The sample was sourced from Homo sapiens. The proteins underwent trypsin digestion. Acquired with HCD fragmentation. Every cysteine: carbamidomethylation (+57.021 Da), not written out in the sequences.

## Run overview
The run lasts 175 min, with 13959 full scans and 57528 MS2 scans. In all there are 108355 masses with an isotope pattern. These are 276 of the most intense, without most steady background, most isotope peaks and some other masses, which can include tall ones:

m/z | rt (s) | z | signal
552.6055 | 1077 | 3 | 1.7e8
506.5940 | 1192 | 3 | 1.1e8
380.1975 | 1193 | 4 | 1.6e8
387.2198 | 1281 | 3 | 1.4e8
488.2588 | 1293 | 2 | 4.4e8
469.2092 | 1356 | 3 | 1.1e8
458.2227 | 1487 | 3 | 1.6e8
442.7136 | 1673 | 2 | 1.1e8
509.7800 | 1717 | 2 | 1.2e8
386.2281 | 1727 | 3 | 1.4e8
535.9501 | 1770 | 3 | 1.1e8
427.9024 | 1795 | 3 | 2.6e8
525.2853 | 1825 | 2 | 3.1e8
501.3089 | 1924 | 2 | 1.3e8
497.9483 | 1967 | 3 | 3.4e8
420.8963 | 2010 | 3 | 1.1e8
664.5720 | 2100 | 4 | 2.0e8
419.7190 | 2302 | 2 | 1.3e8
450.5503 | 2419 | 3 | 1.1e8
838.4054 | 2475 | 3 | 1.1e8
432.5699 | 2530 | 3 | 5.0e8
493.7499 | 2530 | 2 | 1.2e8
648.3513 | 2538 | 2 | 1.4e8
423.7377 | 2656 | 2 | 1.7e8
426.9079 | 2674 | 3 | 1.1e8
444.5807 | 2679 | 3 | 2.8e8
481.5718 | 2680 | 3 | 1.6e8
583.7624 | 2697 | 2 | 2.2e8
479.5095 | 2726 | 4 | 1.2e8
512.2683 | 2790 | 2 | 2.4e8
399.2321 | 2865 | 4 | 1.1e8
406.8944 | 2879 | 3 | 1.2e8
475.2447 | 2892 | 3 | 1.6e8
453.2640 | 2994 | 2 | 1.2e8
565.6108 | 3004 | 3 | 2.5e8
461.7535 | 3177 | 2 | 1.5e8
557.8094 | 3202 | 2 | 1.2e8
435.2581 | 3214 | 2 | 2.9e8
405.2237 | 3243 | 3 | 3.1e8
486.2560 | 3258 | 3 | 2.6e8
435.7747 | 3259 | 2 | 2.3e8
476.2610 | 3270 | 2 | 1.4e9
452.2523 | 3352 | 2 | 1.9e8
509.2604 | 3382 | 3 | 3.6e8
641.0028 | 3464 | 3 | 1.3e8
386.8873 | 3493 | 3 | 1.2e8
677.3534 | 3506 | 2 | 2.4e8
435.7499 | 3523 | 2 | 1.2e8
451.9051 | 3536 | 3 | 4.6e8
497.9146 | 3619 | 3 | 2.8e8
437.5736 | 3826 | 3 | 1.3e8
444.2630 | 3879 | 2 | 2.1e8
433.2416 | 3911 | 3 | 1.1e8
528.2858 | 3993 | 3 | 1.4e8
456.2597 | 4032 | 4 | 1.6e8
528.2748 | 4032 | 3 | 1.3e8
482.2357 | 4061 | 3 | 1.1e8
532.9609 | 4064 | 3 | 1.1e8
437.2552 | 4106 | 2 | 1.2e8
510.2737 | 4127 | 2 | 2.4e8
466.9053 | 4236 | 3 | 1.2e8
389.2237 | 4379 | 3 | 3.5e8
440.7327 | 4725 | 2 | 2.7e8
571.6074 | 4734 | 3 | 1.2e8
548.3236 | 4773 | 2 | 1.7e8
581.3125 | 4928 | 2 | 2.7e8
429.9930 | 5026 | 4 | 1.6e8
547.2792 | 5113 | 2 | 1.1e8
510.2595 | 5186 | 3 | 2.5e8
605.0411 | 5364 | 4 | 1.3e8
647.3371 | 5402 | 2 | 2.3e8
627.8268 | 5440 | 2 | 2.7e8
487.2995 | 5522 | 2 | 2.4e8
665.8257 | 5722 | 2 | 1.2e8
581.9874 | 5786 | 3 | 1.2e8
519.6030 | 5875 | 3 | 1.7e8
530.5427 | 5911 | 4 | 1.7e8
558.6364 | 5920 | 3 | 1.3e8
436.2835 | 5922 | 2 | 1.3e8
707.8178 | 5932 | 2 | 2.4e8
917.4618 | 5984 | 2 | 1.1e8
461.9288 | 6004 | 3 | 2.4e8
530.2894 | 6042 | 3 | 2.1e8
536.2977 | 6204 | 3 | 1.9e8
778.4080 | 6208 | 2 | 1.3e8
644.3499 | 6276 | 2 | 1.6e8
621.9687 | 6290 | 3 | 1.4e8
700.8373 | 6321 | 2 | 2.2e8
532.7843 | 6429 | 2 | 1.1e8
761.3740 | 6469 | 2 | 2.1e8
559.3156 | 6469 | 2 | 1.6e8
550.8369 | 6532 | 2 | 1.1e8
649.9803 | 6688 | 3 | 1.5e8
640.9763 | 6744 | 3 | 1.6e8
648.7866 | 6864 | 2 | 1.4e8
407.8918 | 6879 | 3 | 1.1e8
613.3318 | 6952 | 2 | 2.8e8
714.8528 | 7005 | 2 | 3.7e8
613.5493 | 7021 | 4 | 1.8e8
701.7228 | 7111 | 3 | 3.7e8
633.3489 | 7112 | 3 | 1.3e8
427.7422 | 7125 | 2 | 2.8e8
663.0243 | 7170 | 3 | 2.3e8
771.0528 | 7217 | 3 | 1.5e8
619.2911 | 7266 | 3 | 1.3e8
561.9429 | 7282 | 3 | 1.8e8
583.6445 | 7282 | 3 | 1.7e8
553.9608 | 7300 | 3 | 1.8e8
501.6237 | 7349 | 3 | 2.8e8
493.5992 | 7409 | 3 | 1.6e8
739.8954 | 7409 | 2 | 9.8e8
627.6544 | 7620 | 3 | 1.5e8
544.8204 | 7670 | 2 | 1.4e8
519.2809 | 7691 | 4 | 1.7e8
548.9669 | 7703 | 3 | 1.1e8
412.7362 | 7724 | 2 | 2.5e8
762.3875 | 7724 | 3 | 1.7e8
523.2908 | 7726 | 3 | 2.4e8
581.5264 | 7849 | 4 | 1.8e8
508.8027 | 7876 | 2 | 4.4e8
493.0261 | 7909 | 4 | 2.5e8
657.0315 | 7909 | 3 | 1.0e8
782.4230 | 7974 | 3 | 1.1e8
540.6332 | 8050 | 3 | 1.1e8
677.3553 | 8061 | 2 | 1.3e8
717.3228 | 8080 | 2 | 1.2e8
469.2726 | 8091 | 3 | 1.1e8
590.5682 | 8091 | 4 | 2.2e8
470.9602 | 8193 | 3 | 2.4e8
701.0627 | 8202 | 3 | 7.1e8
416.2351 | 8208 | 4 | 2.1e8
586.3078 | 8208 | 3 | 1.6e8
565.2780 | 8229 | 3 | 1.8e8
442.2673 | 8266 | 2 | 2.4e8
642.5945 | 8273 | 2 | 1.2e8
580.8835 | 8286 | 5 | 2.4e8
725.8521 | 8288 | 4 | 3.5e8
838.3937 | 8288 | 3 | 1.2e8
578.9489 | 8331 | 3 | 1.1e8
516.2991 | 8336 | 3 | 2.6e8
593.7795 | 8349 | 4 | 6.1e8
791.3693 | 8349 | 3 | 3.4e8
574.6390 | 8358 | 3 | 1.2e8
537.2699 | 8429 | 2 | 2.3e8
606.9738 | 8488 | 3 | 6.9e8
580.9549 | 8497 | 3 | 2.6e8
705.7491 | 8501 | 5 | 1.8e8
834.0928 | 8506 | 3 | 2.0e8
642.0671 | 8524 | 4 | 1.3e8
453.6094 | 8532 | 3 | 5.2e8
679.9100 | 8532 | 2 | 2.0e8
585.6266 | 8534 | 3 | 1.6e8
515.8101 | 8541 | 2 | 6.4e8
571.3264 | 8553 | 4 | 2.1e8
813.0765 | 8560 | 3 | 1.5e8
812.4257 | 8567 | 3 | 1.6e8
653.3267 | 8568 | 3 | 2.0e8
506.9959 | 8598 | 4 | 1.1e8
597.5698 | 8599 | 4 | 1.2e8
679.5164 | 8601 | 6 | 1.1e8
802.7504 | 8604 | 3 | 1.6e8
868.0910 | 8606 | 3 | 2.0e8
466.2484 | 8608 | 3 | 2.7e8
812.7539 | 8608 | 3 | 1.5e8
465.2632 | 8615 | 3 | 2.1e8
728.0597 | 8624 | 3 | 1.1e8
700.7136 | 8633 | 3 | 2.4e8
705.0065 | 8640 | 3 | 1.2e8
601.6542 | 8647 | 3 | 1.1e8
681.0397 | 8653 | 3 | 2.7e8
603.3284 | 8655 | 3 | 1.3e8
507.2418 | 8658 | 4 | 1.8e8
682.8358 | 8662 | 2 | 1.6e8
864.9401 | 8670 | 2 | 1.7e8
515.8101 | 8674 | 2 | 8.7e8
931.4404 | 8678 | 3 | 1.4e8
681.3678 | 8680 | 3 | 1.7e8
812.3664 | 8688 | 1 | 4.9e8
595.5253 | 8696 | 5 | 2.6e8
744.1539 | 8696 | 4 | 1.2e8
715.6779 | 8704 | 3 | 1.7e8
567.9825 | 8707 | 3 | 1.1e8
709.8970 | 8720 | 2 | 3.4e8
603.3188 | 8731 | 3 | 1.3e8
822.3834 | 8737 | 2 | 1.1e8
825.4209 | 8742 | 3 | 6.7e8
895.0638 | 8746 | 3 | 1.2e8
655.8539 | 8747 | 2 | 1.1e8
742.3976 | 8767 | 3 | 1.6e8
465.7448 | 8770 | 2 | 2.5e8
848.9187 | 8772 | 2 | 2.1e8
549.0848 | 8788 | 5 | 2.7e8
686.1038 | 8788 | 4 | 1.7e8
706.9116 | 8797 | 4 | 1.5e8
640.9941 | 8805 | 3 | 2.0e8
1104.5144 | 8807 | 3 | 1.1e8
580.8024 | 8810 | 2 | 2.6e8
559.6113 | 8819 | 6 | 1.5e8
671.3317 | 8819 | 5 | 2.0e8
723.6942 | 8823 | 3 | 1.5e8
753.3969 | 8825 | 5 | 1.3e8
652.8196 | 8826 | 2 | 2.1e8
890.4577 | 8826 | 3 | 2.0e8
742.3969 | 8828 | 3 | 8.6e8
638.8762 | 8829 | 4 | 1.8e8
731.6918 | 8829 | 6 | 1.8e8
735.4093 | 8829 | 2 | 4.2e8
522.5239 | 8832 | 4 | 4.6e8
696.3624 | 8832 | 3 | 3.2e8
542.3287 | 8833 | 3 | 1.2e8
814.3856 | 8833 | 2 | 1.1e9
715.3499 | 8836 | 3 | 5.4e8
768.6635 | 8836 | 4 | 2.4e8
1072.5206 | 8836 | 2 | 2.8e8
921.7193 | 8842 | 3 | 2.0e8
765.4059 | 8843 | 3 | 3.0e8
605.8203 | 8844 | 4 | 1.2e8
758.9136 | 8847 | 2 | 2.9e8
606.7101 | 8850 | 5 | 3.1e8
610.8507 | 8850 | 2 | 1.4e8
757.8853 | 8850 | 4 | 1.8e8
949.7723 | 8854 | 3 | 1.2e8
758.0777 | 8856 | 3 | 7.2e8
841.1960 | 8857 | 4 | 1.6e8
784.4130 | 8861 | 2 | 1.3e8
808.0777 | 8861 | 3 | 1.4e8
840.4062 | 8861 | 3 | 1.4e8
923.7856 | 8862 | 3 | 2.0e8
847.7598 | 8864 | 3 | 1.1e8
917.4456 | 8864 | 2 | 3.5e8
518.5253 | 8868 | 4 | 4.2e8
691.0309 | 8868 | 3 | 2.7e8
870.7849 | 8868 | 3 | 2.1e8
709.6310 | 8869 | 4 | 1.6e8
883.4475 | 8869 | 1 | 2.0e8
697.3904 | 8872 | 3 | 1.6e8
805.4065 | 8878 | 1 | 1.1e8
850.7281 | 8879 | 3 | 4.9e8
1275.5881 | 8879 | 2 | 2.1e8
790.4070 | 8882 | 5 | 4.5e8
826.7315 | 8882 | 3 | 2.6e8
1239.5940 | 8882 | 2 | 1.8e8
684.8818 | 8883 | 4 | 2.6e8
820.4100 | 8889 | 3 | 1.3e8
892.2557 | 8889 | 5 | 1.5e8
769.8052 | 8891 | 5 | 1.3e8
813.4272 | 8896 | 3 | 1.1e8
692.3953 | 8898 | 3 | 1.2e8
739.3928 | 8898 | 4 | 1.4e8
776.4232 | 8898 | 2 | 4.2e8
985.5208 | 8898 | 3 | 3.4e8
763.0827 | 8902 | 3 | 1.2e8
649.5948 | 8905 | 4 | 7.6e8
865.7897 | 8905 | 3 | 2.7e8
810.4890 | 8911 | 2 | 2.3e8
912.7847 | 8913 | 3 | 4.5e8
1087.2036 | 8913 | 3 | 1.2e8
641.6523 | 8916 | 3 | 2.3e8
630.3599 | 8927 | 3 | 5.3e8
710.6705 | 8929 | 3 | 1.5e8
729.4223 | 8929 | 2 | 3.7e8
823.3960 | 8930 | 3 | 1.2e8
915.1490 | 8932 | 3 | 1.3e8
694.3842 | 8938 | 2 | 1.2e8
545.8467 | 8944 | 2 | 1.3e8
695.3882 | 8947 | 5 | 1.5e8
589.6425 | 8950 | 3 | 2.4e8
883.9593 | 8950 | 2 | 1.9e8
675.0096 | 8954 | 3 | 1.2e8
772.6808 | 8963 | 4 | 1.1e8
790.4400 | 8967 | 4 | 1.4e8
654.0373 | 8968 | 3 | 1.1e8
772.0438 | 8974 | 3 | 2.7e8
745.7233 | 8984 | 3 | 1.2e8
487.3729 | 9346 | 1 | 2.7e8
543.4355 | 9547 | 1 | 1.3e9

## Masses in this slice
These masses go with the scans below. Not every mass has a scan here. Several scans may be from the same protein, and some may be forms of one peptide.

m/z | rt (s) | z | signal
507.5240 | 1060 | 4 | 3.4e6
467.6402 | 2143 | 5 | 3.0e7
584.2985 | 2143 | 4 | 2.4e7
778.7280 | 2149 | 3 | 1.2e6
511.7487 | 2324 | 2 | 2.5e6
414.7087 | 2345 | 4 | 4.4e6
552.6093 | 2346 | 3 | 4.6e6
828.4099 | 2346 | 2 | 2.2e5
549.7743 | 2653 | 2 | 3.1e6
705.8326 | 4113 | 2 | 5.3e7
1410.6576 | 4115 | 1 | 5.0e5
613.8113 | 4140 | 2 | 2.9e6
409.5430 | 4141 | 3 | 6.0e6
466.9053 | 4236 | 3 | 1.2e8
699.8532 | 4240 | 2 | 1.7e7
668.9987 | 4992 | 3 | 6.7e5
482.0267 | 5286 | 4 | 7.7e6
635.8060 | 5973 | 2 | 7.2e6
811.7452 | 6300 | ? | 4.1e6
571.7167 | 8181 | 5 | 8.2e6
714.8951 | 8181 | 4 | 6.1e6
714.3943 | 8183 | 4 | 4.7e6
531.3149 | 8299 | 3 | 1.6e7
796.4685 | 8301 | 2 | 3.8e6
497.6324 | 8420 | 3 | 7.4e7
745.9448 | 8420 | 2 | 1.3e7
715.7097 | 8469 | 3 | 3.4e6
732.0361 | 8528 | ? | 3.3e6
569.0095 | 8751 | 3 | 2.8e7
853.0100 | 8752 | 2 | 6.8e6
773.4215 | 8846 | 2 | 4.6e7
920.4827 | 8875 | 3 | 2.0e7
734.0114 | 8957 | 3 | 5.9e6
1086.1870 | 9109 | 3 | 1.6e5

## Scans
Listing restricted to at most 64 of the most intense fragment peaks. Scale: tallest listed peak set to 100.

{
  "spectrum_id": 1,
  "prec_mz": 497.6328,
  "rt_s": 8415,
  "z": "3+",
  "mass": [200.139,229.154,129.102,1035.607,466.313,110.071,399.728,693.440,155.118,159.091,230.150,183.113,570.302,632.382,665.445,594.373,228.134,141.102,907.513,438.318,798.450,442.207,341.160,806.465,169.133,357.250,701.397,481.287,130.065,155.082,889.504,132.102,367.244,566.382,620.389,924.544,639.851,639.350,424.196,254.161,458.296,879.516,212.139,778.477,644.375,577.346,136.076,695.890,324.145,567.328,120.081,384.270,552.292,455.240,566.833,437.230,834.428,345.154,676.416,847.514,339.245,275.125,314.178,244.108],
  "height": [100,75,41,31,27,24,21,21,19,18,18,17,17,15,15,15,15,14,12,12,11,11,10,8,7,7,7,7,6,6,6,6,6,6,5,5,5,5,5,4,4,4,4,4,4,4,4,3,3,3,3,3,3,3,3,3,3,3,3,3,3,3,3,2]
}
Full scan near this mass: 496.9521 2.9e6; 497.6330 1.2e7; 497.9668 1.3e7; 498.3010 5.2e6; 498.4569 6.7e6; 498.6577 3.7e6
Annotated peaks:
y(1) 132.10
y(2) 229.15
y(3) 357.25
y(4) 458.30
y(5) 644.38
y(6) 701.40
y(7) 798.45
y(7)^2 399.73
y(11)^2 632.38
b(2) 228.13
b(4) 481.29
b(5) 594.37
b(6) 693.44
b(8) 847.51
y(5)-NH3^2 314.18
y(8)-H2O 879.52
b(5)-NH3 577.35
b(6)-NH3 676.42
a(2) 200.14
a(6) 665.45
PG internal 155.08
TK-H2O internal 212.14
TK internal 230.15
GW internal 244.11
PR internal 254.16
PGW internal 341.16
GWT internal 345.15
IPR internal 367.24
PGWT internal 442.21
PRLV internal 466.31
PGWTK internal 570.30
PRLVPG internal 620.39
W immonium 159.09
Likeliest peptide: NIPRLVPGWTKPI
Confidence: 0.99

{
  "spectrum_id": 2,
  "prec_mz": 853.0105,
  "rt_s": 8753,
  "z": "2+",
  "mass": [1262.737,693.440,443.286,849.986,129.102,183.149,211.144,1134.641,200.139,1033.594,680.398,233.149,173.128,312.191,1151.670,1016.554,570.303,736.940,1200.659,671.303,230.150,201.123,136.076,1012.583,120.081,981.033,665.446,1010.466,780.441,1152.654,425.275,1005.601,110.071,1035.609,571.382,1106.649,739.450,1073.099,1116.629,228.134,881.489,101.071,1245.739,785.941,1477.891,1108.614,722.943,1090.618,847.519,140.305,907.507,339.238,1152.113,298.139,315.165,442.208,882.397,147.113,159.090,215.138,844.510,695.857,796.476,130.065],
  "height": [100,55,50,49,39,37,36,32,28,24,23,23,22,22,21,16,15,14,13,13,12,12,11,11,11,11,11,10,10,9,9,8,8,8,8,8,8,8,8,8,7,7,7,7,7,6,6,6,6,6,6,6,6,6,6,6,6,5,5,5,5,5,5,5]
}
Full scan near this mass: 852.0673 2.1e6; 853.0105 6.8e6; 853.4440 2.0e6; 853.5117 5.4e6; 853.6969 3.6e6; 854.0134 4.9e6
Compared with scan 1, this peptide measures about 214.13 Da heavier. The peaks in common include scan 1's b(2), b(6) and b(8). Moved by the same mass, divided by the ion's charge: scan 1's y(2) to 443.29 (y(4) here), y(3) to 571.38 (y(5) here), y(7) to 1012.58 (y(9) here), y(11)^2 to 739.45 (y(13)^2 here).
Annotated peaks:
y(2) 233.15
y(4) 443.29
y(5) 571.38
y(9) 1012.58
y(13) 1477.89
y(13)^2 739.45
b(2) 228.13
b(6) 693.44
b(8) 847.52
b(9) 1033.59
b(10) 1134.64
b(11) 1262.74
b(12)^2 680.40
b(13)^2 736.94
y(2)-H2O 215.14
y(4)-H2O 425.28
b(10)-H2O 1116.63
a(2) 200.14
a(6) 665.45
a(9) 1005.60
a(10) 1106.65
IP-CO internal 183.15
IP internal 211.14
TK internal 230.15
PIT internal 312.19
KPI internal 339.24
PGWT internal 442.21
PGWTK internal 570.30
W immonium 159.09
Likeliest peptide: NIPRLVPGWTKPITI
Confidence: 0.99

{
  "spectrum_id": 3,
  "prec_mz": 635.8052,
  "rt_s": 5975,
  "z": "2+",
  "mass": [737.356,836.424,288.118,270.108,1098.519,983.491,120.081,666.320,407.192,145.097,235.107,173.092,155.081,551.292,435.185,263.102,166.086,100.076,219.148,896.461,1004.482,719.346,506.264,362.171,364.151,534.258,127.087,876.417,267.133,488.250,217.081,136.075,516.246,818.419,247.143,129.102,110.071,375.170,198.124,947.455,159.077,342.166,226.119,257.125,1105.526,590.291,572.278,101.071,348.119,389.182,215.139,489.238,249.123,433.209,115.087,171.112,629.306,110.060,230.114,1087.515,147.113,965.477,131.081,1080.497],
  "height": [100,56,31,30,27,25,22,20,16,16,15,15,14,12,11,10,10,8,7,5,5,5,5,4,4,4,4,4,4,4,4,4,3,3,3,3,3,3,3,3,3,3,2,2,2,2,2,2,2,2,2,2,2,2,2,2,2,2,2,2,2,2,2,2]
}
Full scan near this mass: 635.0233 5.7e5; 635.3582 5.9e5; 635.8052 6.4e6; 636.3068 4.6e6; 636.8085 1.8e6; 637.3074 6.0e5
Annotated peaks:
y(1) 166.09
y(2) 267.13
y(5) 551.29
y(6) 666.32
y(7) 737.36
y(8) 836.42
y(9) 983.49
y(10) 1098.52
b(2) 173.09
b(3) 288.12
b(4) 435.19
b(5) 534.26
b(8) 876.42
b(9) 947.46
b(10) 1004.48
b(11) 1105.53
y(2)-H2O 249.12
y(7)-H2O 719.35
y(8)-H2O 818.42
y(9)-H2O 965.48
b(2)-H2O 155.08
b(3)-H2O 270.11
b(5)-H2O 516.25
b(11)-H2O 1087.52
a(2) 145.10
a(4) 407.19
a(5) 506.26
GT-CO internal 131.08
GT internal 159.08
VA internal 171.11
TD internal 217.08
FV-CO internal 219.15
AGT internal 230.11
DF-CO internal 235.11
FV internal 247.14
DF internal 263.10
DFV internal 362.17
TDF internal 364.15
DFVA internal 433.21
F immonium 120.08
Likeliest peptide: ATDFVADRAGTF
Confidence: 0.99

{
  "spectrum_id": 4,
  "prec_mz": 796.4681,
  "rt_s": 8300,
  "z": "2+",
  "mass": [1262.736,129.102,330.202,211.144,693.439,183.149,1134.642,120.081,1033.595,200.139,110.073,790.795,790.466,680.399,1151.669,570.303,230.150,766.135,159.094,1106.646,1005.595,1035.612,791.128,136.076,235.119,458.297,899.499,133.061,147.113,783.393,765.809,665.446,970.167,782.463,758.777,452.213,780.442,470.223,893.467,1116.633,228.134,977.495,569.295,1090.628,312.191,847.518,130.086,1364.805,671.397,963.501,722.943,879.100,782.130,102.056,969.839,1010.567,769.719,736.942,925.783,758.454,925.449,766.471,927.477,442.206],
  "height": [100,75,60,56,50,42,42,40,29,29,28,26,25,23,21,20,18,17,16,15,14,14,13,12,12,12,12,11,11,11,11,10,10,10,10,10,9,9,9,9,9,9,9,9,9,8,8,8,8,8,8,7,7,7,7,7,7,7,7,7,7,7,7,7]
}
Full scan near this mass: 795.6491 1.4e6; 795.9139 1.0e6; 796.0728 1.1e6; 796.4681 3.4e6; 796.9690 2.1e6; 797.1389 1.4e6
Relative to scan 1, the neutral mass is about 101.05 Da heavier. Recurring here: scan 1's b(2), b(6) and b(8). Shifted by that mass: that scan's y(2) to 330.20 (y(3) here), y(3) to 458.30 (y(4) here), y(7) to 899.50 (y(8) here).
Annotated peaks:
y(3) 330.20
y(4) 458.30
y(8) 899.50
y(12) 1364.81
b(2) 228.13
b(6) 693.44
b(8) 847.52
b(9) 1033.60
b(10) 1134.64
b(11) 1262.74
b(12)^2 680.40
b(13)^2 736.94
y(1)-H2O 102.06
y(3)-H2O 312.19
b(10)-H2O 1116.63
b(12)-H2O^2 671.40
a(2) 200.14
a(6) 665.45
a(9) 1005.60
a(10) 1106.65
PGWT internal 442.21
PGWTK internal 570.30
W immonium 159.09
Likeliest peptide: NIPRLVPGWTKPIT
Confidence: 0.99

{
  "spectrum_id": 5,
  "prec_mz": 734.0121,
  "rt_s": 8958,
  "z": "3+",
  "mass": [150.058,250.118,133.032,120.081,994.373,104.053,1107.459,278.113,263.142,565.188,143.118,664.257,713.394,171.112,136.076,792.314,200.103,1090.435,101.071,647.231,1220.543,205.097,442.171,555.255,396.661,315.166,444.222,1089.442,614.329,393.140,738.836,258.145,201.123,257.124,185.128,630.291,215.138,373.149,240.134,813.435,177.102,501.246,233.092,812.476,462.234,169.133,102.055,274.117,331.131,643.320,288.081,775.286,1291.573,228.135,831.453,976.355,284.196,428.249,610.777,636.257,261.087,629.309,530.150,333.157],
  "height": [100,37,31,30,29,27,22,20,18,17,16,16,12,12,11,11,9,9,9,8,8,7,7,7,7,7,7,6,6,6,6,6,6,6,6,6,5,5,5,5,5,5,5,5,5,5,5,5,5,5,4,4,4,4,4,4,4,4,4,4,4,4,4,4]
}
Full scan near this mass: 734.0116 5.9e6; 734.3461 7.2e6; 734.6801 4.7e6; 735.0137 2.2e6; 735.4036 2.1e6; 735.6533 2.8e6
Annotated peaks:
y(1) 150.06
y(2) 263.14
b(2) 278.11
b(3) 393.14
b(5) 565.19
b(6) 664.26
b(7) 792.31
b(9) 994.37
b(10) 1107.46
b(11) 1220.54
b(12) 1291.57
b(2)-NH3 261.09
b(6)-NH3 647.23
b(7)-NH3 775.29
b(9)-H2O 976.36
b(10)-H2O 1089.44
b(10)-NH3 1090.44
a(2) 250.12
a(6) 636.26
LG-CO internal 143.12
LG internal 171.11
GF-CO internal 177.10
LA internal 185.13
AQ internal 200.10
SL internal 201.12
GF internal 205.10
VQ internal 228.14
GSL-H2O internal 240.13
AQG internal 257.12
GSL internal 258.15
LGL internal 284.20
DGD internal 288.08
VQS internal 315.17
QGF internal 333.16
Q immonium 101.07
M immonium 104.05
F immonium 120.08
Y immonium 136.08
Likeliest peptide: NYDGDVQSDILAQGFGSLGLM
Confidence: 0.99

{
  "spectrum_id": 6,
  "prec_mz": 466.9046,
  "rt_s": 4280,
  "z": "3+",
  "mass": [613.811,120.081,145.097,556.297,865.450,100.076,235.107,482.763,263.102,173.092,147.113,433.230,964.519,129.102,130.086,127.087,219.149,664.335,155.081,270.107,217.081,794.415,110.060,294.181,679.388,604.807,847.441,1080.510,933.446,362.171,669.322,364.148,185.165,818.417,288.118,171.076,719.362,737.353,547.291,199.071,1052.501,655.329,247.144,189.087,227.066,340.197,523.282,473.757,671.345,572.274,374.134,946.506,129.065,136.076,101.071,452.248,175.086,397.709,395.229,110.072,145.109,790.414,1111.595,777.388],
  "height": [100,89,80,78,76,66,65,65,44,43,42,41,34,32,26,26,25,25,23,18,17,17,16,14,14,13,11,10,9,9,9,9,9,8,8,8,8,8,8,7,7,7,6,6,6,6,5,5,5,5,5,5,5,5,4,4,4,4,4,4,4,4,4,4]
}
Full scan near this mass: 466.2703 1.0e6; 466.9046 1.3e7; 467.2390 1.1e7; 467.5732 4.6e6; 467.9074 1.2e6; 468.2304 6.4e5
Against scan 3, this peptide measures about 128.10 Da heavier. Recurring here: scan 3's b(2) and b(3). Moved by the same mass: scan 3's y(1) to 294.18 (y(2) here), y(2) to 395.23 (y(3) here), y(5) to 679.39 (y(6) here), y(6) to 794.42 (y(7) here), y(7) to 865.45 (y(8) here).
Annotated peaks:
y(1) 147.11
y(2) 294.18
y(3) 395.23
y(4) 452.25
y(5) 523.28
y(6) 679.39
y(6)^2 340.20
y(7) 794.42
y(7)^2 397.71
y(8) 865.45
y(8)^2 433.23
y(9) 964.52
y(9)^2 482.76
y(10) 1111.60
y(10)^2 556.30
y(11)^2 613.81
y(12)^2 664.34
b(2) 173.09
b(3) 288.12
y(1)-H2O 129.10
y(1)-NH3 130.09
y(7)-NH3 777.39
y(8)-H2O 847.44
y(9)-H2O 946.51
y(9)-H2O^2 473.76
y(10)-H2O^2 547.29
y(11)-H2O^2 604.81
y(12)-H2O^2 655.33
b(2)-H2O 155.08
b(3)-H2O 270.11
a(2) 145.10
AG-CO internal 101.07
AG internal 129.07
TD-CO internal 189.09
TD-H2O internal 199.07
TD internal 217.08
FV-CO internal 219.15
DF-CO internal 235.11
FV internal 247.14
DF internal 263.10
DFV internal 362.17
TDF internal 364.15
F immonium 120.08
Likeliest peptide: ATDFVADRAGTFK
Confidence: 0.99

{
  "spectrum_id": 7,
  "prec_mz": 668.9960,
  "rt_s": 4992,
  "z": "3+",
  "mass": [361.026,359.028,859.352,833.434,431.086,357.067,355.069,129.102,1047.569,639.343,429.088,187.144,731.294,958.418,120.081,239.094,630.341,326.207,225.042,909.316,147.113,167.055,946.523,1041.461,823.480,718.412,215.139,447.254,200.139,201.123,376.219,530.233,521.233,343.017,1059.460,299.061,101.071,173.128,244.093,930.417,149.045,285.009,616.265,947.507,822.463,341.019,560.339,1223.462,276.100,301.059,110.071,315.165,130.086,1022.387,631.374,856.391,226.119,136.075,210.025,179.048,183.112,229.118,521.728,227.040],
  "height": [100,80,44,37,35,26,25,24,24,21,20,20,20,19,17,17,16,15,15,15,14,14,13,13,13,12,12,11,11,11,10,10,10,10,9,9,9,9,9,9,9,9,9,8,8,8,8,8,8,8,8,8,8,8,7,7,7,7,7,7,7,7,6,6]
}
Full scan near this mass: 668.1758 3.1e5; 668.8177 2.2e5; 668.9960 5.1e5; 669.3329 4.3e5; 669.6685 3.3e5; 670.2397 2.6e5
Annotated peaks:
y(1) 147.11
y(3) 376.22
y(4) 447.25
y(5) 560.34
y(6) 631.37
y(7) 718.41
y(8) 833.43
y(9) 946.52
y(10) 1047.57
b(5) 616.27
b(6) 731.29
b(7) 859.35
b(8) 958.42
b(9) 1059.46
b(9)^2 530.23
y(1)-H2O 129.10
y(1)-NH3 130.09
b(9)-H2O 1041.46
b(9)-H2O^2 521.23
b(9)-NH3^2 521.73
Q immonium 101.07
Likeliest peptide: RDQTDDQVTIDSALATQK
Confidence: 0.99

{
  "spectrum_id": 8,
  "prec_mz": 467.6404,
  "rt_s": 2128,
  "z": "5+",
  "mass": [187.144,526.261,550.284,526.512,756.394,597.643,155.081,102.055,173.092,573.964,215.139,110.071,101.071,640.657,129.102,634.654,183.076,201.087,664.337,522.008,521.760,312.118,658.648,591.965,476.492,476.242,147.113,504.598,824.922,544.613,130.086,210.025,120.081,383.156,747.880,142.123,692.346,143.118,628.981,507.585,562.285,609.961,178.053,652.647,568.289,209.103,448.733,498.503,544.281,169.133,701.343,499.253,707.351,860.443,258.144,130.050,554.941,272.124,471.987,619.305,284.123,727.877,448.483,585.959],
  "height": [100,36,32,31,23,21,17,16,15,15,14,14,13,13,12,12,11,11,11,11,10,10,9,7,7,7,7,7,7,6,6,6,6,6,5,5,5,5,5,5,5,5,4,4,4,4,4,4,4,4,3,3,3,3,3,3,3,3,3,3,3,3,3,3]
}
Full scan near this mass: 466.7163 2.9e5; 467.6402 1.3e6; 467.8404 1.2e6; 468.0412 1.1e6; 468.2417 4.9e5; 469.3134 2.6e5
Annotated peaks:
y(1) 147.11
y(6) 860.44
y(7)^2 499.25
y(11)^2 727.88
y(12)^2 756.39
y(12)^3 504.60
y(13)^2 824.92
y(13)^3 550.28
y(14)^3 573.96
y(15)^3 597.64
y(16)^3 640.66
y(17)^3 664.34
y(18)^3 707.35
b(2) 215.14
y(1)-H2O 129.10
y(1)-NH3 130.09
y(2)-NH3 258.14
y(12)-NH3^2 747.88
a(2) 187.14
EA-CO internal 173.09
EA-H2O internal 183.08
EA internal 201.09
AH internal 209.10
AEA internal 272.12
Q immonium 101.07
E immonium 102.06
H immonium 110.07
Likeliest peptide: TIEAEAAHGTVTRHYREHQK
Confidence: 0.99

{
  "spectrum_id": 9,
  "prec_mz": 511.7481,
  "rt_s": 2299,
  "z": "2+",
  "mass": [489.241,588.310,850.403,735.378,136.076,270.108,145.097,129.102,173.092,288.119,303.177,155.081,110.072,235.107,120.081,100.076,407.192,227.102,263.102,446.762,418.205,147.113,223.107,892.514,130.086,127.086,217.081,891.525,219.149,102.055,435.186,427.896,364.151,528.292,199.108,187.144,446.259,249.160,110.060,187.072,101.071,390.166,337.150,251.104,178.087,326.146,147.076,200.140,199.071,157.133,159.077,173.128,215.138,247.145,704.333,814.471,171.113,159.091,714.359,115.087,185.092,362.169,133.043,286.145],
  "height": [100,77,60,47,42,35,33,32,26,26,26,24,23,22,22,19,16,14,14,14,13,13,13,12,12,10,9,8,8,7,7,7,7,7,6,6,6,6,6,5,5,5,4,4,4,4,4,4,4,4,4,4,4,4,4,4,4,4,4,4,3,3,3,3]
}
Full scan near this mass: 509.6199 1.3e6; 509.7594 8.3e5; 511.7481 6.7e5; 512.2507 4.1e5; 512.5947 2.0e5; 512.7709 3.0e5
Compared with scan 3, this peptide measures about 248.11 Da lighter. Recurring here: that scan's b(2), b(3) and b(4). Shifted by that mass: scan 3's y(5) to 303.18 (y(3) here), y(6) to 418.21 (y(4) here), y(7) to 489.24 (y(5) here), y(8) to 588.31 (y(6) here), y(9) to 735.38 (y(7) here).
Annotated peaks:
y(2) 147.08
y(3) 303.18
y(4) 418.21
y(5) 489.24
y(6) 588.31
y(7) 735.38
y(8) 850.40
b(2) 173.09
b(3) 288.12
b(4) 435.19
y(6)-NH3^2 286.15
b(2)-H2O 155.08
b(3)-H2O 270.11
a(2) 145.10
a(4) 407.19
AD-CO internal 159.08
VA internal 171.11
AD internal 187.07
TD-H2O internal 199.07
TD internal 217.08
FV-CO internal 219.15
DF-CO internal 235.11
FV internal 247.15
DF internal 263.10
DFV internal 362.17
TDF internal 364.15
F immonium 120.08
Likeliest peptide: ATDFVADRAG
Confidence: 0.99

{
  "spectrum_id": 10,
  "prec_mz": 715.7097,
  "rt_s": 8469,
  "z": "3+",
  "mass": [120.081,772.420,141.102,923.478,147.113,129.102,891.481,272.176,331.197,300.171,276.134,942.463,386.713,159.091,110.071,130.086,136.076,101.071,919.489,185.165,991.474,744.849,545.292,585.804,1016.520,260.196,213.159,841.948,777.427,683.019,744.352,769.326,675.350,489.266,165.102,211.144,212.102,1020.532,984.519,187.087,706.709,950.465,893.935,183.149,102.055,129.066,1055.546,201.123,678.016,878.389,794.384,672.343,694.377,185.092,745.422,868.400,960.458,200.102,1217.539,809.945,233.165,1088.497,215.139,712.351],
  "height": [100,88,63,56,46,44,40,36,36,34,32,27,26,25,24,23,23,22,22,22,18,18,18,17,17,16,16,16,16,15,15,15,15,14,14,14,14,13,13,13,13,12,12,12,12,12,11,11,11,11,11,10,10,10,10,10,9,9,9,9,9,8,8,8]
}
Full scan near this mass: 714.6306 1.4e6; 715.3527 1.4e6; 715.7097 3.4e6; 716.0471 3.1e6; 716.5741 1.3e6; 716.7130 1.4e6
Annotated peaks:
y(1) 147.11
y(2) 260.20
y(8) 919.49
y(13)^2 777.43
y(14)^2 841.95
y(15)^2 923.48
y(16)^2 1016.52
y(16)^3 678.02
b(2) 300.17
b(11)^2 744.85
b(12)^2 794.38
b(14)^2 893.94
y(1)-H2O 129.10
y(1)-NH3 130.09
y(13)-CH4SO^2 745.42
y(14)-CH4SO^2 809.95
y(15)-CH4SO^2 891.48
y(16)-CH4SO^2 984.52
a(2) 272.18
precursor-CH4SO^3 694.38
Q immonium 101.07
E immonium 102.06
H immonium 110.07
Y immonium 136.08
W immonium 159.09
Likeliest peptide: IWYEHRLIDDM[Oxidation]VAQVLK
Confidence: 0.99

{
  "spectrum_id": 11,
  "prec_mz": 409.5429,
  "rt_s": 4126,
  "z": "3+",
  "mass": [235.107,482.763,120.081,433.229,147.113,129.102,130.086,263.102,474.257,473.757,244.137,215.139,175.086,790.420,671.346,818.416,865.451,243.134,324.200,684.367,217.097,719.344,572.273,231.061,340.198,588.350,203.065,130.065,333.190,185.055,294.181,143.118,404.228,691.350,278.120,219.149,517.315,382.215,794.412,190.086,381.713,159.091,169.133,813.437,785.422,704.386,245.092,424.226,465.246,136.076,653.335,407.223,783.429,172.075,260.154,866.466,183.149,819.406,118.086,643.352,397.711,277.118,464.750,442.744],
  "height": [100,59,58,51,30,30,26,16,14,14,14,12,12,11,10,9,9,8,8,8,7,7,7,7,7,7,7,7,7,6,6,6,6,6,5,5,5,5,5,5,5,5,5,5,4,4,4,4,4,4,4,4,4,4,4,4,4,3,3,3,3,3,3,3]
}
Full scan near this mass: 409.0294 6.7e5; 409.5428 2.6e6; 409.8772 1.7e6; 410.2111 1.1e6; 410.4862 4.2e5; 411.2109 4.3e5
Against scan 6, the neutral mass is about 172.09 Da lighter. Recurring here: that scan's y(1), y(2), y(6)^2, y(7), y(7)^2, y(8), y(8)^2 and y(9)^2.
Annotated peaks:
y(1) 147.11
y(2) 294.18
y(6)^2 340.20
y(7) 794.41
y(7)^2 397.71
y(8) 865.45
y(8)^2 433.23
y(9)^2 482.76
b(2) 263.10
y(1)-H2O 129.10
y(1)-NH3 130.09
y(8)-H2O^2 424.23
y(9)-H2O^2 473.76
b(2)-H2O 245.09
a(2) 235.11
F immonium 120.08
y(9)-H2O^2+i 474.26
Likeliest peptide: DFVADRAGTFK
Confidence: 0.99

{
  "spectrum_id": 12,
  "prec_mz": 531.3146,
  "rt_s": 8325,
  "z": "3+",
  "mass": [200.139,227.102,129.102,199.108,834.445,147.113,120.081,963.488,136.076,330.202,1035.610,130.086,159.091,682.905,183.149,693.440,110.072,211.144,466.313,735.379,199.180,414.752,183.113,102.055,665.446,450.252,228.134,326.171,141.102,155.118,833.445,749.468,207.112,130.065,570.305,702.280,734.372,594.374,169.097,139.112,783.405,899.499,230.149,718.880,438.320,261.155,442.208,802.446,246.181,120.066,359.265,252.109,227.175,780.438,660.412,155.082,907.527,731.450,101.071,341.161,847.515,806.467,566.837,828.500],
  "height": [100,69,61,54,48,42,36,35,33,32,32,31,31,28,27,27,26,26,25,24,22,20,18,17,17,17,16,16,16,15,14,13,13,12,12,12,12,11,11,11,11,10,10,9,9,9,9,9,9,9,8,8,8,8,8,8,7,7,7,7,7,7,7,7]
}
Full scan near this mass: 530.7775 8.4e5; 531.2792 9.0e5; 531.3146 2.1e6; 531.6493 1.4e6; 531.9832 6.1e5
The same neutral mass as scan 4, in a different charge state and at about the same time. Recurring here: that scan's b(2), b(6), b(8), y(3) and y(8).
Annotated peaks:
y(1) 120.07
y(3) 330.20
y(7) 802.45
y(8) 899.50
y(8)^2 450.25
y(12)^2 682.91
b(2) 228.13
b(5) 594.37
b(6) 693.44
b(8) 847.52
y(1)-H2O 102.06
a(2) 200.14
a(6) 665.45
PGW internal 341.16
PGWT internal 442.21
PRLV internal 466.31
PGWTK internal 570.31
W immonium 159.09
Likeliest peptide: NIPRLVPGWTKPIT
Confidence: 0.99

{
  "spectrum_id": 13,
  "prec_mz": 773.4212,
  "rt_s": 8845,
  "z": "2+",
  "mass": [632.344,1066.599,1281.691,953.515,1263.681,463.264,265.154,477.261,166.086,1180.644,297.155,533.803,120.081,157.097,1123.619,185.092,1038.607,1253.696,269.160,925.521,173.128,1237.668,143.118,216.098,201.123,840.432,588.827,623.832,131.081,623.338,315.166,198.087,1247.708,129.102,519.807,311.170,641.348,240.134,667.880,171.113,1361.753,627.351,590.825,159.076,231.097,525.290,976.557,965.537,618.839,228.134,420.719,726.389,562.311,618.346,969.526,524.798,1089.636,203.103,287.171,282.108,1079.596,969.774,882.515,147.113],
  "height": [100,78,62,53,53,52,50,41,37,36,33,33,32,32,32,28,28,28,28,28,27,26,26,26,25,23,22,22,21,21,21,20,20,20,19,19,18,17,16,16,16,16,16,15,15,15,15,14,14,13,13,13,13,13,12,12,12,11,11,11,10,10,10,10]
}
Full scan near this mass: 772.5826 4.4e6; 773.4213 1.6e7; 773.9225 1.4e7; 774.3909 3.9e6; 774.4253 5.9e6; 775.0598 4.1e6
Annotated peaks:
y(1) 166.09
y(2) 265.15
y(9) 976.56
y(10) 1089.64
y(12) 1247.71
y(13) 1361.75
b(2) 185.09
b(7) 726.39
b(8) 840.43
b(8)^2 420.72
b(9) 953.52
b(9)^2 477.26
b(10) 1066.60
b(10)^2 533.80
b(11) 1123.62
b(11)^2 562.31
b(12) 1180.64
b(12)^2 590.83
b(13) 1281.69
b(13)^2 641.35
b(3)-NH3 282.11
b(10)-H2O^2 524.80
b(10)-NH3^2 525.29
b(13)-H2O 1263.68
b(13)-H2O^2 632.34
a(2) 157.10
a(9) 925.52
a(10) 1038.61
a(13) 1253.70
GT-CO internal 131.08
LG-CO internal 143.12
GT internal 159.08
LG internal 171.11
TV-CO internal 173.13
GGT-H2O internal 198.09
TV internal 201.12
GGT internal 216.10
NI internal 228.13
GGTV internal 315.17
F immonium 120.08
Likeliest peptide: SPNGTIRNILGGTVF
Confidence: 0.99

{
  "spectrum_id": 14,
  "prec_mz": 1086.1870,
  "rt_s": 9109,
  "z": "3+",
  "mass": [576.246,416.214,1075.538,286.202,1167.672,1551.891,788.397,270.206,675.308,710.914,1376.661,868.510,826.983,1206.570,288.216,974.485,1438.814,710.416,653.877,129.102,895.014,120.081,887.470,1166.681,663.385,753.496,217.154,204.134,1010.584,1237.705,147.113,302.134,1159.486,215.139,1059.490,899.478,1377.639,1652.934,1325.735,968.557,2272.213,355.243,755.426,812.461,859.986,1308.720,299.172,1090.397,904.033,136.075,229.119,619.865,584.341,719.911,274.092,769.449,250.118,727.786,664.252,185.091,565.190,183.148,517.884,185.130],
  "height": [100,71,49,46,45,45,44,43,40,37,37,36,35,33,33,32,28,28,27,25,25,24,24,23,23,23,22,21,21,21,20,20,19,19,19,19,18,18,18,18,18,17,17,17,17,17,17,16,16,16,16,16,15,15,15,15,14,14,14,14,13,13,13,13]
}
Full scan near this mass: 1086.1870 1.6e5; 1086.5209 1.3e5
Compared with scan 5, this peptide measures about 1056.52 Da heavier. Shared peaks include scan 5's b(5) and b(6). Moved by the same mass: scan 5's y(1) to 1206.57 (y(11) here).
Annotated peaks:
y(1) 147.11
y(2) 204.13
y(4) 416.21
y(5) 576.25
y(6) 675.31
y(7) 788.40
y(8) 887.47
y(9) 974.49
y(10) 1075.54
y(11) 1206.57
b(5) 565.19
b(6) 664.25
y(1)-H2O 129.10
y(3)-NH3 302.13
a(2) 250.12
F immonium 120.08
Y immonium 136.08
Likeliest peptide: NYDGDVQSDILAQGFGSLGLMTSVLVCPDGK
Confidence: 0.90

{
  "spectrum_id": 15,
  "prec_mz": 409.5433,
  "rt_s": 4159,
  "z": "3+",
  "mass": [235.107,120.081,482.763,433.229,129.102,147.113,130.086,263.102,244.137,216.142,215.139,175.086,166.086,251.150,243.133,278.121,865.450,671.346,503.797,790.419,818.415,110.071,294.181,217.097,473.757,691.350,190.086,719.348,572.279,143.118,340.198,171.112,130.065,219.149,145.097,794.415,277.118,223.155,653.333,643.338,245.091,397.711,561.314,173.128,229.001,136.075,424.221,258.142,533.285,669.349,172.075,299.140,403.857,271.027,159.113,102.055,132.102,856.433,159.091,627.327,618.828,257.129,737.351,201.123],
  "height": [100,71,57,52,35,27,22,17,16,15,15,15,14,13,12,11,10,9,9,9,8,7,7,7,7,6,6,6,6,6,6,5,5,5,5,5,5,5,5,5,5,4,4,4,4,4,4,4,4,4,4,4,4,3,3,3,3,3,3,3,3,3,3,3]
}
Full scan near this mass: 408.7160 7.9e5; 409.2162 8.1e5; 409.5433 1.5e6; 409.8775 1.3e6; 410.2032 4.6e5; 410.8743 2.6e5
Same precursor as scan 11. The peaks in common include that scan's y(1), y(2), y(6)^2, y(7), y(7)^2, y(8), y(8)^2 and y(9)^2.
Annotated peaks:
y(1) 147.11
y(2) 294.18
y(6)^2 340.20
y(7) 794.42
y(7)^2 397.71
y(8) 865.45
y(8)^2 433.23
y(9)^2 482.76
b(2) 263.10
y(1)-H2O 129.10
y(1)-NH3 130.09
y(8)-H2O^2 424.22
y(9)-H2O^2 473.76
b(2)-H2O 245.09
a(2) 235.11
VA-CO internal 143.12
VA internal 171.11
F immonium 120.08
Likeliest peptide: DFVADRAGTFK
Confidence: 0.99

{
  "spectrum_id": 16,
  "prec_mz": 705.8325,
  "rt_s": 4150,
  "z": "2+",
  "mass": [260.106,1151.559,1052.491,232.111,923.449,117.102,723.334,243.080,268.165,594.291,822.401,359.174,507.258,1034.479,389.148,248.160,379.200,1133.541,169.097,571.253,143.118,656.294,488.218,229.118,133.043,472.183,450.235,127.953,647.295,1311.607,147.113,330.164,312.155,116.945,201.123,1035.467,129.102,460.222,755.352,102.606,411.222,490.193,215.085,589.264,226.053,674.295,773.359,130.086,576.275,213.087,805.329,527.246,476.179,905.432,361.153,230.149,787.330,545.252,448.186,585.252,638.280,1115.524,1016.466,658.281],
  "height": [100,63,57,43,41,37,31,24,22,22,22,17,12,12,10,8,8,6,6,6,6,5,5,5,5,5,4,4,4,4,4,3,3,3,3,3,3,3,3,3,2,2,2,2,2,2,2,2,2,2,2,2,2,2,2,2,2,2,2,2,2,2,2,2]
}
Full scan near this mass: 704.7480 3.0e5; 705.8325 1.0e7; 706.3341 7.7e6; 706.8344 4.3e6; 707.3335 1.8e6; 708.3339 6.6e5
Annotated peaks:
y(1) 147.11
y(2) 248.16
y(3) 379.20
y(4) 450.24
y(5) 507.26
y(6) 594.29
y(7) 723.33
y(8) 822.40
y(9) 923.45
y(10) 1052.49
y(11) 1151.56
y(12)^2 656.29
b(2) 260.11
b(3) 359.17
b(4) 488.22
b(5) 589.26
y(1)-H2O 129.10
y(1)-NH3 130.09
y(2)-H2O 230.15
y(9)-H2O 905.43
y(10)-H2O 1034.48
y(10)-NH3 1035.47
y(11)-H2O 1133.54
y(12)-H2O^2 647.30
b(5)-H2O 571.25
a(2) 232.11
a(4) 460.22
TV internal 201.12
VE internal 229.12
VET-H2O internal 312.16
VET internal 330.16
GAMT internal 361.15
CVE internal 389.15
CVET internal 490.19
C(cam) immonium 133.04
Likeliest peptide: VCVETVESGAMTK
Confidence: 0.99

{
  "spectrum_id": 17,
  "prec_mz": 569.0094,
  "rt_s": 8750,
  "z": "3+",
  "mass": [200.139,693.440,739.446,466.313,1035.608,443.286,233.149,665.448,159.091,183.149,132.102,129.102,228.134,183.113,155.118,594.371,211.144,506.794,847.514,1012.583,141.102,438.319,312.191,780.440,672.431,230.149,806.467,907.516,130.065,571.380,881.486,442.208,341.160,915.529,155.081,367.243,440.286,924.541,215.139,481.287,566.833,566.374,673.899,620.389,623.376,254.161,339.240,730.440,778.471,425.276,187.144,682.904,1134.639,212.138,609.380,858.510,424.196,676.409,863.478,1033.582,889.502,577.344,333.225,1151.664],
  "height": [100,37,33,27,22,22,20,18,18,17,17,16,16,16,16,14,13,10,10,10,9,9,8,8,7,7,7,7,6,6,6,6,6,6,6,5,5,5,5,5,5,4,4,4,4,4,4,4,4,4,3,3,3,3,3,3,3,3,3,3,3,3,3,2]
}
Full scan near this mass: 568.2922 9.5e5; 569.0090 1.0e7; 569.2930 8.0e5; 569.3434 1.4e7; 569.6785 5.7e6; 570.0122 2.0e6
The same neutral mass as scan 2, at another charge and at about the same time. Shared peaks include that scan's b(6), b(8), b(10), y(2), y(4), y(5), y(9) and y(13)^2.
Annotated peaks:
y(1) 132.10
y(2) 233.15
y(4) 443.29
y(5) 571.38
y(6) 672.43
y(7) 858.51
y(8) 915.53
y(9) 1012.58
y(9)^2 506.79
y(13)^2 739.45
b(2) 228.13
b(4) 481.29
b(5) 594.37
b(6) 693.44
b(8) 847.51
b(10) 1134.64
y(2)-H2O 215.14
y(4)-H2O 425.28
y(13)-H2O^2 730.44
b(5)-NH3 577.34
b(6)-NH3 676.41
a(2) 200.14
a(5) 566.37
a(6) 665.45
PG internal 155.08
IP-CO internal 183.15
IP internal 211.14
TK-H2O internal 212.14
TK internal 230.15
PR internal 254.16
PIT internal 312.19
KPI internal 339.24
PGW internal 341.16
IPR internal 367.24
TKPI internal 440.29
PGWT internal 442.21
PRLV internal 466.31
PRLVPG internal 620.39
W immonium 159.09
Likeliest peptide: NIPRLVPGWTKPITI
Confidence: 0.99

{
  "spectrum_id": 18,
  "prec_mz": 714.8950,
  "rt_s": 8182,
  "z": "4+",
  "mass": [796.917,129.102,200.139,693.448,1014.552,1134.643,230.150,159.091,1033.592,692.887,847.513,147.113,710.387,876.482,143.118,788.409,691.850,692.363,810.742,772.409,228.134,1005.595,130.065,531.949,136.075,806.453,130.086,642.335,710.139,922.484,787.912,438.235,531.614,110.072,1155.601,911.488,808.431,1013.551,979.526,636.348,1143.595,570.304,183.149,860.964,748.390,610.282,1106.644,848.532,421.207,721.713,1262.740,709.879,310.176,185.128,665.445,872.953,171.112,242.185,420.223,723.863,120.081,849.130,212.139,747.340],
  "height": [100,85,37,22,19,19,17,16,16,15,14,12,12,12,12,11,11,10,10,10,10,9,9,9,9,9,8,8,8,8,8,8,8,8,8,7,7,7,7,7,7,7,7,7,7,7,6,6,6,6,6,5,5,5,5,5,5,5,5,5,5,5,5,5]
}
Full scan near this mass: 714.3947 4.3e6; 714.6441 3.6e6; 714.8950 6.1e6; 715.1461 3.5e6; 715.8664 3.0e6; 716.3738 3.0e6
Annotated peaks:
y(1) 147.11
y(2) 310.18
y(3) 438.24
y(5) 610.28
y(6) 747.34
y(12)^2 691.85
y(13)^2 748.39
y(14)^2 796.92
y(14)^3 531.61
y(15)^2 860.96
y(16)^2 911.49
y(23)^3 876.48
b(2) 228.13
b(8) 847.51
b(9) 1033.59
b(10) 1134.64
b(11) 1262.74
b(22)^3 806.45
b(23)^3 849.13
y(1)-H2O 129.10
y(1)-NH3 130.09
y(3)-H2O 420.22
y(3)-NH3 421.21
y(14)-H2O^2 787.91
y(14)-NH3^2 788.41
a(2) 200.14
a(9) 1005.60
a(10) 1106.64
precursor-NH3^4 710.14
IG-CO internal 143.12
IG internal 171.11
TK-H2O internal 212.14
TK internal 230.15
PGWTK internal 570.30
H immonium 110.07
Y immonium 136.08
W immonium 159.09
y(14)^3+i 531.95
precursor-NH3^4+i 710.39
Likeliest peptide: NIPRLVPGWTKPITIGRHAHGDQYK selected as M+2
Confidence: 0.99

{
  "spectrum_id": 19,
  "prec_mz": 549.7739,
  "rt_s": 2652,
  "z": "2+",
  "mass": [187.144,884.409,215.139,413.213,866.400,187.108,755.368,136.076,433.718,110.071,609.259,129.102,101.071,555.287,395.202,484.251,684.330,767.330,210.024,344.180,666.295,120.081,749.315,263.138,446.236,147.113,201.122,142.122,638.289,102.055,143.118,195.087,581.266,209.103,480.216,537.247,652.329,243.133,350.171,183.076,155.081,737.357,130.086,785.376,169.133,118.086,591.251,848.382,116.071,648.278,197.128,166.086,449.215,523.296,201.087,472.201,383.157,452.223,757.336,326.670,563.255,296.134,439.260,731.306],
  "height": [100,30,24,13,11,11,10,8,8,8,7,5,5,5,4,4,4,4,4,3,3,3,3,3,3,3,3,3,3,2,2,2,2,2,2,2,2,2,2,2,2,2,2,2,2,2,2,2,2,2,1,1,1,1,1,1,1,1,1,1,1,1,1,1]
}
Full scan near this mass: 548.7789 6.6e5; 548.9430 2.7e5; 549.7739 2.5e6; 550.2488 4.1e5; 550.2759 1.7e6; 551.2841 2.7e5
Annotated peaks:
y(1) 118.09
y(4) 413.21
y(5) 484.25
y(6) 555.29
y(7) 684.33
y(8) 755.37
y(9) 884.41
b(2) 215.14
b(3) 344.18
y(2)-H2O 201.12
y(4)-H2O 395.20
y(8)-H2O 737.36
y(9)-H2O 866.40
b(2)-H2O 197.13
a(2) 187.14
EA-H2O internal 183.08
HG internal 195.09
EA internal 201.09
AH internal 209.10
IE internal 243.13
HGT internal 296.13
E immonium 102.06
H immonium 110.07
Likeliest peptide: TIEAEAAHGTV
Confidence: 0.99

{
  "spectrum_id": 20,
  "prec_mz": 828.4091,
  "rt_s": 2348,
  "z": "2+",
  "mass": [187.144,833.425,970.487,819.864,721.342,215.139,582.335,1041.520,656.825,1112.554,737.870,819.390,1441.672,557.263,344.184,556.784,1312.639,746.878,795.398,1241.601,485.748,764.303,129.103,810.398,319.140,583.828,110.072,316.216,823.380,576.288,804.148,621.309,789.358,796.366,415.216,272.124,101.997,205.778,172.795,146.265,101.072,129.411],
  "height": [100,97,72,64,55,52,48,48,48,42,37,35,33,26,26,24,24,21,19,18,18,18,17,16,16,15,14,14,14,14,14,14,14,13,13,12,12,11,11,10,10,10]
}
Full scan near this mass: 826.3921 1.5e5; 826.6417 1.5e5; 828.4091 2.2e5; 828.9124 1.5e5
Compared with scan 19, the neutral mass is about 557.27 Da heavier. Shared peaks include that scan's b(2) and b(3). Shifted by that mass: that scan's y(4) to 970.49 (y(8) here), y(5) to 1041.52 (y(9) here), y(6) to 1112.55 (y(10) here), y(7) to 1241.60 (y(11) here), y(8) to 1312.64 (y(12) here).
Annotated peaks:
y(2) 319.14
y(4) 576.29
y(7) 833.43
y(8) 970.49
y(8)^2 485.75
y(9) 1041.52
y(10) 1112.55
y(10)^2 556.78
y(11) 1241.60
y(11)^2 621.31
y(12) 1312.64
y(12)^2 656.83
y(13) 1441.67
y(13)^2 721.34
b(2) 215.14
b(3) 344.18
b(4) 415.22
b(8) 823.38
b(14)^2 737.87
a(2) 187.14
a(8) 795.40
precursor-H2O^2 819.39
AEA internal 272.12
H immonium 110.07
Likeliest peptide: TIEAEAAHGTVTRHY
Confidence: 0.99

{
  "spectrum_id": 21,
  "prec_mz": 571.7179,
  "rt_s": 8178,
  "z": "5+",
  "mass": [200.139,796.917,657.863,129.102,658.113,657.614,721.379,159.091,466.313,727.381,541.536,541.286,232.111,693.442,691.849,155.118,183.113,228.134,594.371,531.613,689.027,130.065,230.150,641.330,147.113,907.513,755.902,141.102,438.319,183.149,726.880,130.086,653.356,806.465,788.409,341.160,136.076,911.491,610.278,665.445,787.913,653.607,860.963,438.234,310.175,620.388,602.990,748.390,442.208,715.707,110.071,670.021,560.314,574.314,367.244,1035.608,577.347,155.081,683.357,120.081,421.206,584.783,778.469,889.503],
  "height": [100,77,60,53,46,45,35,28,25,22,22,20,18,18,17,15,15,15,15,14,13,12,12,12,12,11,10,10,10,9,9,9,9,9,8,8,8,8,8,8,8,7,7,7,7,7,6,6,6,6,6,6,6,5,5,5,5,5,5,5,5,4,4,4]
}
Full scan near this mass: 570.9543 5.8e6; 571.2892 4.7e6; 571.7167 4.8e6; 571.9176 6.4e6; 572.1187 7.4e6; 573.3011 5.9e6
Compared with scan 17, the neutral mass is about 1149.55 Da heavier. The peaks in common include scan 17's b(2), b(5) and b(6).
Annotated peaks:
y(1) 147.11
y(2) 310.18
y(3) 438.23
y(5) 610.28
y(10)^2 584.78
y(11)^2 641.33
y(12)^2 691.85
y(13)^2 748.39
y(14)^2 796.92
y(14)^3 531.61
y(15)^2 860.96
y(15)^3 574.31
y(16)^2 911.49
y(17)^3 670.02
y(18)^3 689.03
y(19)^3 721.38
b(2) 228.13
b(5) 594.37
b(6) 693.44
y(1)-H2O 129.10
y(1)-NH3 130.09
y(3)-NH3 421.21
y(14)-H2O^2 787.91
y(14)-NH3^2 788.41
b(5)-NH3 577.35
a(2) 200.14
a(6) 665.45
PG internal 155.08
TK internal 230.15
PGW internal 341.16
IPR internal 367.24
PGWT internal 442.21
PRLV internal 466.31
PRLVPG internal 620.39
H immonium 110.07
Y immonium 136.08
W immonium 159.09
Likeliest peptide: NIPRLVPGWTKPITIGRHAHGDQYK
Confidence: 0.99

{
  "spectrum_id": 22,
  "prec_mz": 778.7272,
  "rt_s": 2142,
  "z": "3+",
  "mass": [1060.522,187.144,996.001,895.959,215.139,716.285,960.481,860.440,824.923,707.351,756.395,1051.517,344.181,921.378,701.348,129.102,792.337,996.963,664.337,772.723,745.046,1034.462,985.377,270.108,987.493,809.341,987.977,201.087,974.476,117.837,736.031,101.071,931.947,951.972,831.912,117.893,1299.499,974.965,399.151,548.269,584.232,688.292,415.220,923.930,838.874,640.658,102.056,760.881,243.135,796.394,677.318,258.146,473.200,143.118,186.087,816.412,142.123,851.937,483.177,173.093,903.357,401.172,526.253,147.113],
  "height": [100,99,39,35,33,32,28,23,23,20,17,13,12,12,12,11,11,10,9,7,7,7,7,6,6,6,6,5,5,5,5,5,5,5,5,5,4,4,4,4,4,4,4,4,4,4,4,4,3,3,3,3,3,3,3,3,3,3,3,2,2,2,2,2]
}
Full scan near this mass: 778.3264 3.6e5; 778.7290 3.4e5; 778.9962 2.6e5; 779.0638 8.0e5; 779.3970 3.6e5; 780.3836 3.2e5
The same neutral mass as scan 8, in a different charge state and at about the same time. Shared peaks include scan 8's b(2), y(1), y(6), y(12)^2, y(13)^2, y(17)^3 and y(18)^3.
Annotated peaks:
y(1) 147.11
y(6) 860.44
y(12)^2 756.40
y(13)^2 824.92
y(15)^2 895.96
y(16)^2 960.48
y(17)^2 996.00
y(17)^3 664.34
y(18)^2 1060.52
y(18)^3 707.35
y(19)^3 745.05
b(2) 215.14
b(3) 344.18
b(4) 415.22
y(1)-H2O 129.10
y(2)-NH3 258.15
y(13)-NH3^2 816.41
y(16)-NH3^2 951.97
y(17)-NH3^2 987.49
y(18)-H2O^2 1051.52
b(5)-H2O 526.25
a(2) 187.14
precursor-H2O^3 772.72
EA-CO internal 173.09
EA internal 201.09
IE internal 243.14
Q immonium 101.07
E immonium 102.06
Likeliest peptide: TIEAEAAHGTVTRHYREHQK
Confidence: 0.90
Likely interfering peptide: REDEGEPGDEGQLEDEGSQEK, charge 3, m/z 778.33; its peaks: y(5) 548.27, b(6) 716.29, y(7) 792.34, y(8) 921.38, y(9) 1034.46

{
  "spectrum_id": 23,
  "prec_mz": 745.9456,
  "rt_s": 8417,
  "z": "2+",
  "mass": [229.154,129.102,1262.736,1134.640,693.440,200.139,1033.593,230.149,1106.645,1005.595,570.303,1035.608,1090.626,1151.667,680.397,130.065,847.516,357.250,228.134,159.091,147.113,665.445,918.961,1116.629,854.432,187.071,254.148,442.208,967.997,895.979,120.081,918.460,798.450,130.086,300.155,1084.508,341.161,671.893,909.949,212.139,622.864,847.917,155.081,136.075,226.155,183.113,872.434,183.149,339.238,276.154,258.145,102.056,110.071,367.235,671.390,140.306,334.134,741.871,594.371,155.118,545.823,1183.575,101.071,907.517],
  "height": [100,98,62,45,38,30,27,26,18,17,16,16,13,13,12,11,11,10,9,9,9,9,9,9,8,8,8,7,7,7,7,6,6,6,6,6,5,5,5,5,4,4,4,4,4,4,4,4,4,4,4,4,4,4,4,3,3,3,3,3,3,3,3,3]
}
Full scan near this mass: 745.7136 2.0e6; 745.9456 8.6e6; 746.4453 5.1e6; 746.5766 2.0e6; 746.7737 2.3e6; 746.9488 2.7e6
Same neutral mass as scan 1, at another charge and at about the same time. Shared peaks include scan 1's b(2), b(5), b(6), b(8), y(2), y(3) and y(7).
Annotated peaks:
y(2) 229.15
y(3) 357.25
y(7) 798.45
b(2) 228.13
b(5) 594.37
b(6) 693.44
b(8) 847.52
b(9) 1033.59
b(10) 1134.64
b(11) 1262.74
b(12)^2 680.40
y(3)-H2O 339.24
b(10)-H2O 1116.63
b(11)-H2O^2 622.86
b(12)-H2O^2 671.39
a(2) 200.14
a(6) 665.45
a(9) 1005.60
a(10) 1106.65
PG internal 155.08
TK-H2O internal 212.14
KP internal 226.16
TK internal 230.15
VPG internal 254.15
PGW internal 341.16
LVPG internal 367.24
PGWT internal 442.21
PGWTK internal 570.30
W immonium 159.09
b(12)-H2O^2+i 671.89
Likeliest peptide: NIPRLVPGWTKPI
Confidence: 0.99

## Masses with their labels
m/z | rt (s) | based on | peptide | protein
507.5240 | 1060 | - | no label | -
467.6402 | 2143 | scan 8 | TIEAEAAHGTVTRHYREHQK | IDH2
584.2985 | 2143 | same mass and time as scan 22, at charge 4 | TIEAEAAHGTVTRHYREHQK | IDH2
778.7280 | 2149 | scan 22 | TIEAEAAHGTVTRHYREHQK | IDH2
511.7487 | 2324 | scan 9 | ATDFVADRAG | IDH2
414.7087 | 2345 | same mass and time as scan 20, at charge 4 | TIEAEAAHGTVTRHY | IDH2
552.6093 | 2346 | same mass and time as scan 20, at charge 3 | TIEAEAAHGTVTRHY | IDH2
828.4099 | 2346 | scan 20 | TIEAEAAHGTVTRHY | IDH2
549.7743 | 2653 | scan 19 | TIEAEAAHGTV | IDH2
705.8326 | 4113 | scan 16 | VCVETVESGAMTK | IDH2
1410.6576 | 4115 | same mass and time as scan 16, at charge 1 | VCVETVESGAMTK | IDH2
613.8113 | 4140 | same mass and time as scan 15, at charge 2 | DFVADRAGTFK | IDH2
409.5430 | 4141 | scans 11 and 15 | DFVADRAGTFK | IDH2
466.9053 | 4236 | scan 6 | ATDFVADRAGTFK | IDH2
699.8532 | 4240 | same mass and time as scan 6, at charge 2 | ATDFVADRAGTFK | IDH2
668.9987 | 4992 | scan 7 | RDQTDDQVTIDSALATQK | IDH2
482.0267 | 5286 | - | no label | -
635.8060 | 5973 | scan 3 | ATDFVADRAGTF | IDH2
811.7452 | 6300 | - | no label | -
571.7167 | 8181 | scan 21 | NIPRLVPGWTKPITIGRHAHGDQYK | IDH2
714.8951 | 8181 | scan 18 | NIPRLVPGWTKPITIGRHAHGDQYK selected as M+2 | IDH2
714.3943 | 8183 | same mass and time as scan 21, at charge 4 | NIPRLVPGWTKPITIGRHAHGDQYK | IDH2
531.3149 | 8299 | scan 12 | NIPRLVPGWTKPIT | IDH2
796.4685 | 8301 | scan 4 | NIPRLVPGWTKPIT | IDH2
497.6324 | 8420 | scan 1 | NIPRLVPGWTKPI | IDH2
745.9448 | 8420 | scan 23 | NIPRLVPGWTKPI | IDH2
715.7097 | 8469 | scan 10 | IWYEHRLIDDM[Oxidation]VAQVLK | IDH2
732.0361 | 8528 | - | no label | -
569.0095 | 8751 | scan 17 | NIPRLVPGWTKPITI | IDH2
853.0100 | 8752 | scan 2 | NIPRLVPGWTKPITI | IDH2
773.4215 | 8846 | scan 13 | SPNGTIRNILGGTVF | IDH2 (or a close relative)
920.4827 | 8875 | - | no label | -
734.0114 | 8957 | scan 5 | NYDGDVQSDILAQGFGSLGLM | IDH2
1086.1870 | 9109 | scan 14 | NYDGDVQSDILAQGFGSLGLMTSVLVCPDGK | IDH2

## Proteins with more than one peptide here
- Scans 1, 2, 3, 4, 5, 6, 7, 8, 9, 10, 11, 12, 13, 14, 15, 16, 17, 18, 19, 20, 21, 22 and 23: 17 peptides of Isocitrate dehydrogenase [NADP], mitochondrial (IDH2, P48735). These scans cover residues 89-106, 134-148, 156-193, 283-299, 310-360 and 401-413 of its 452 residues. 1 of the peptides could also come from a close relative.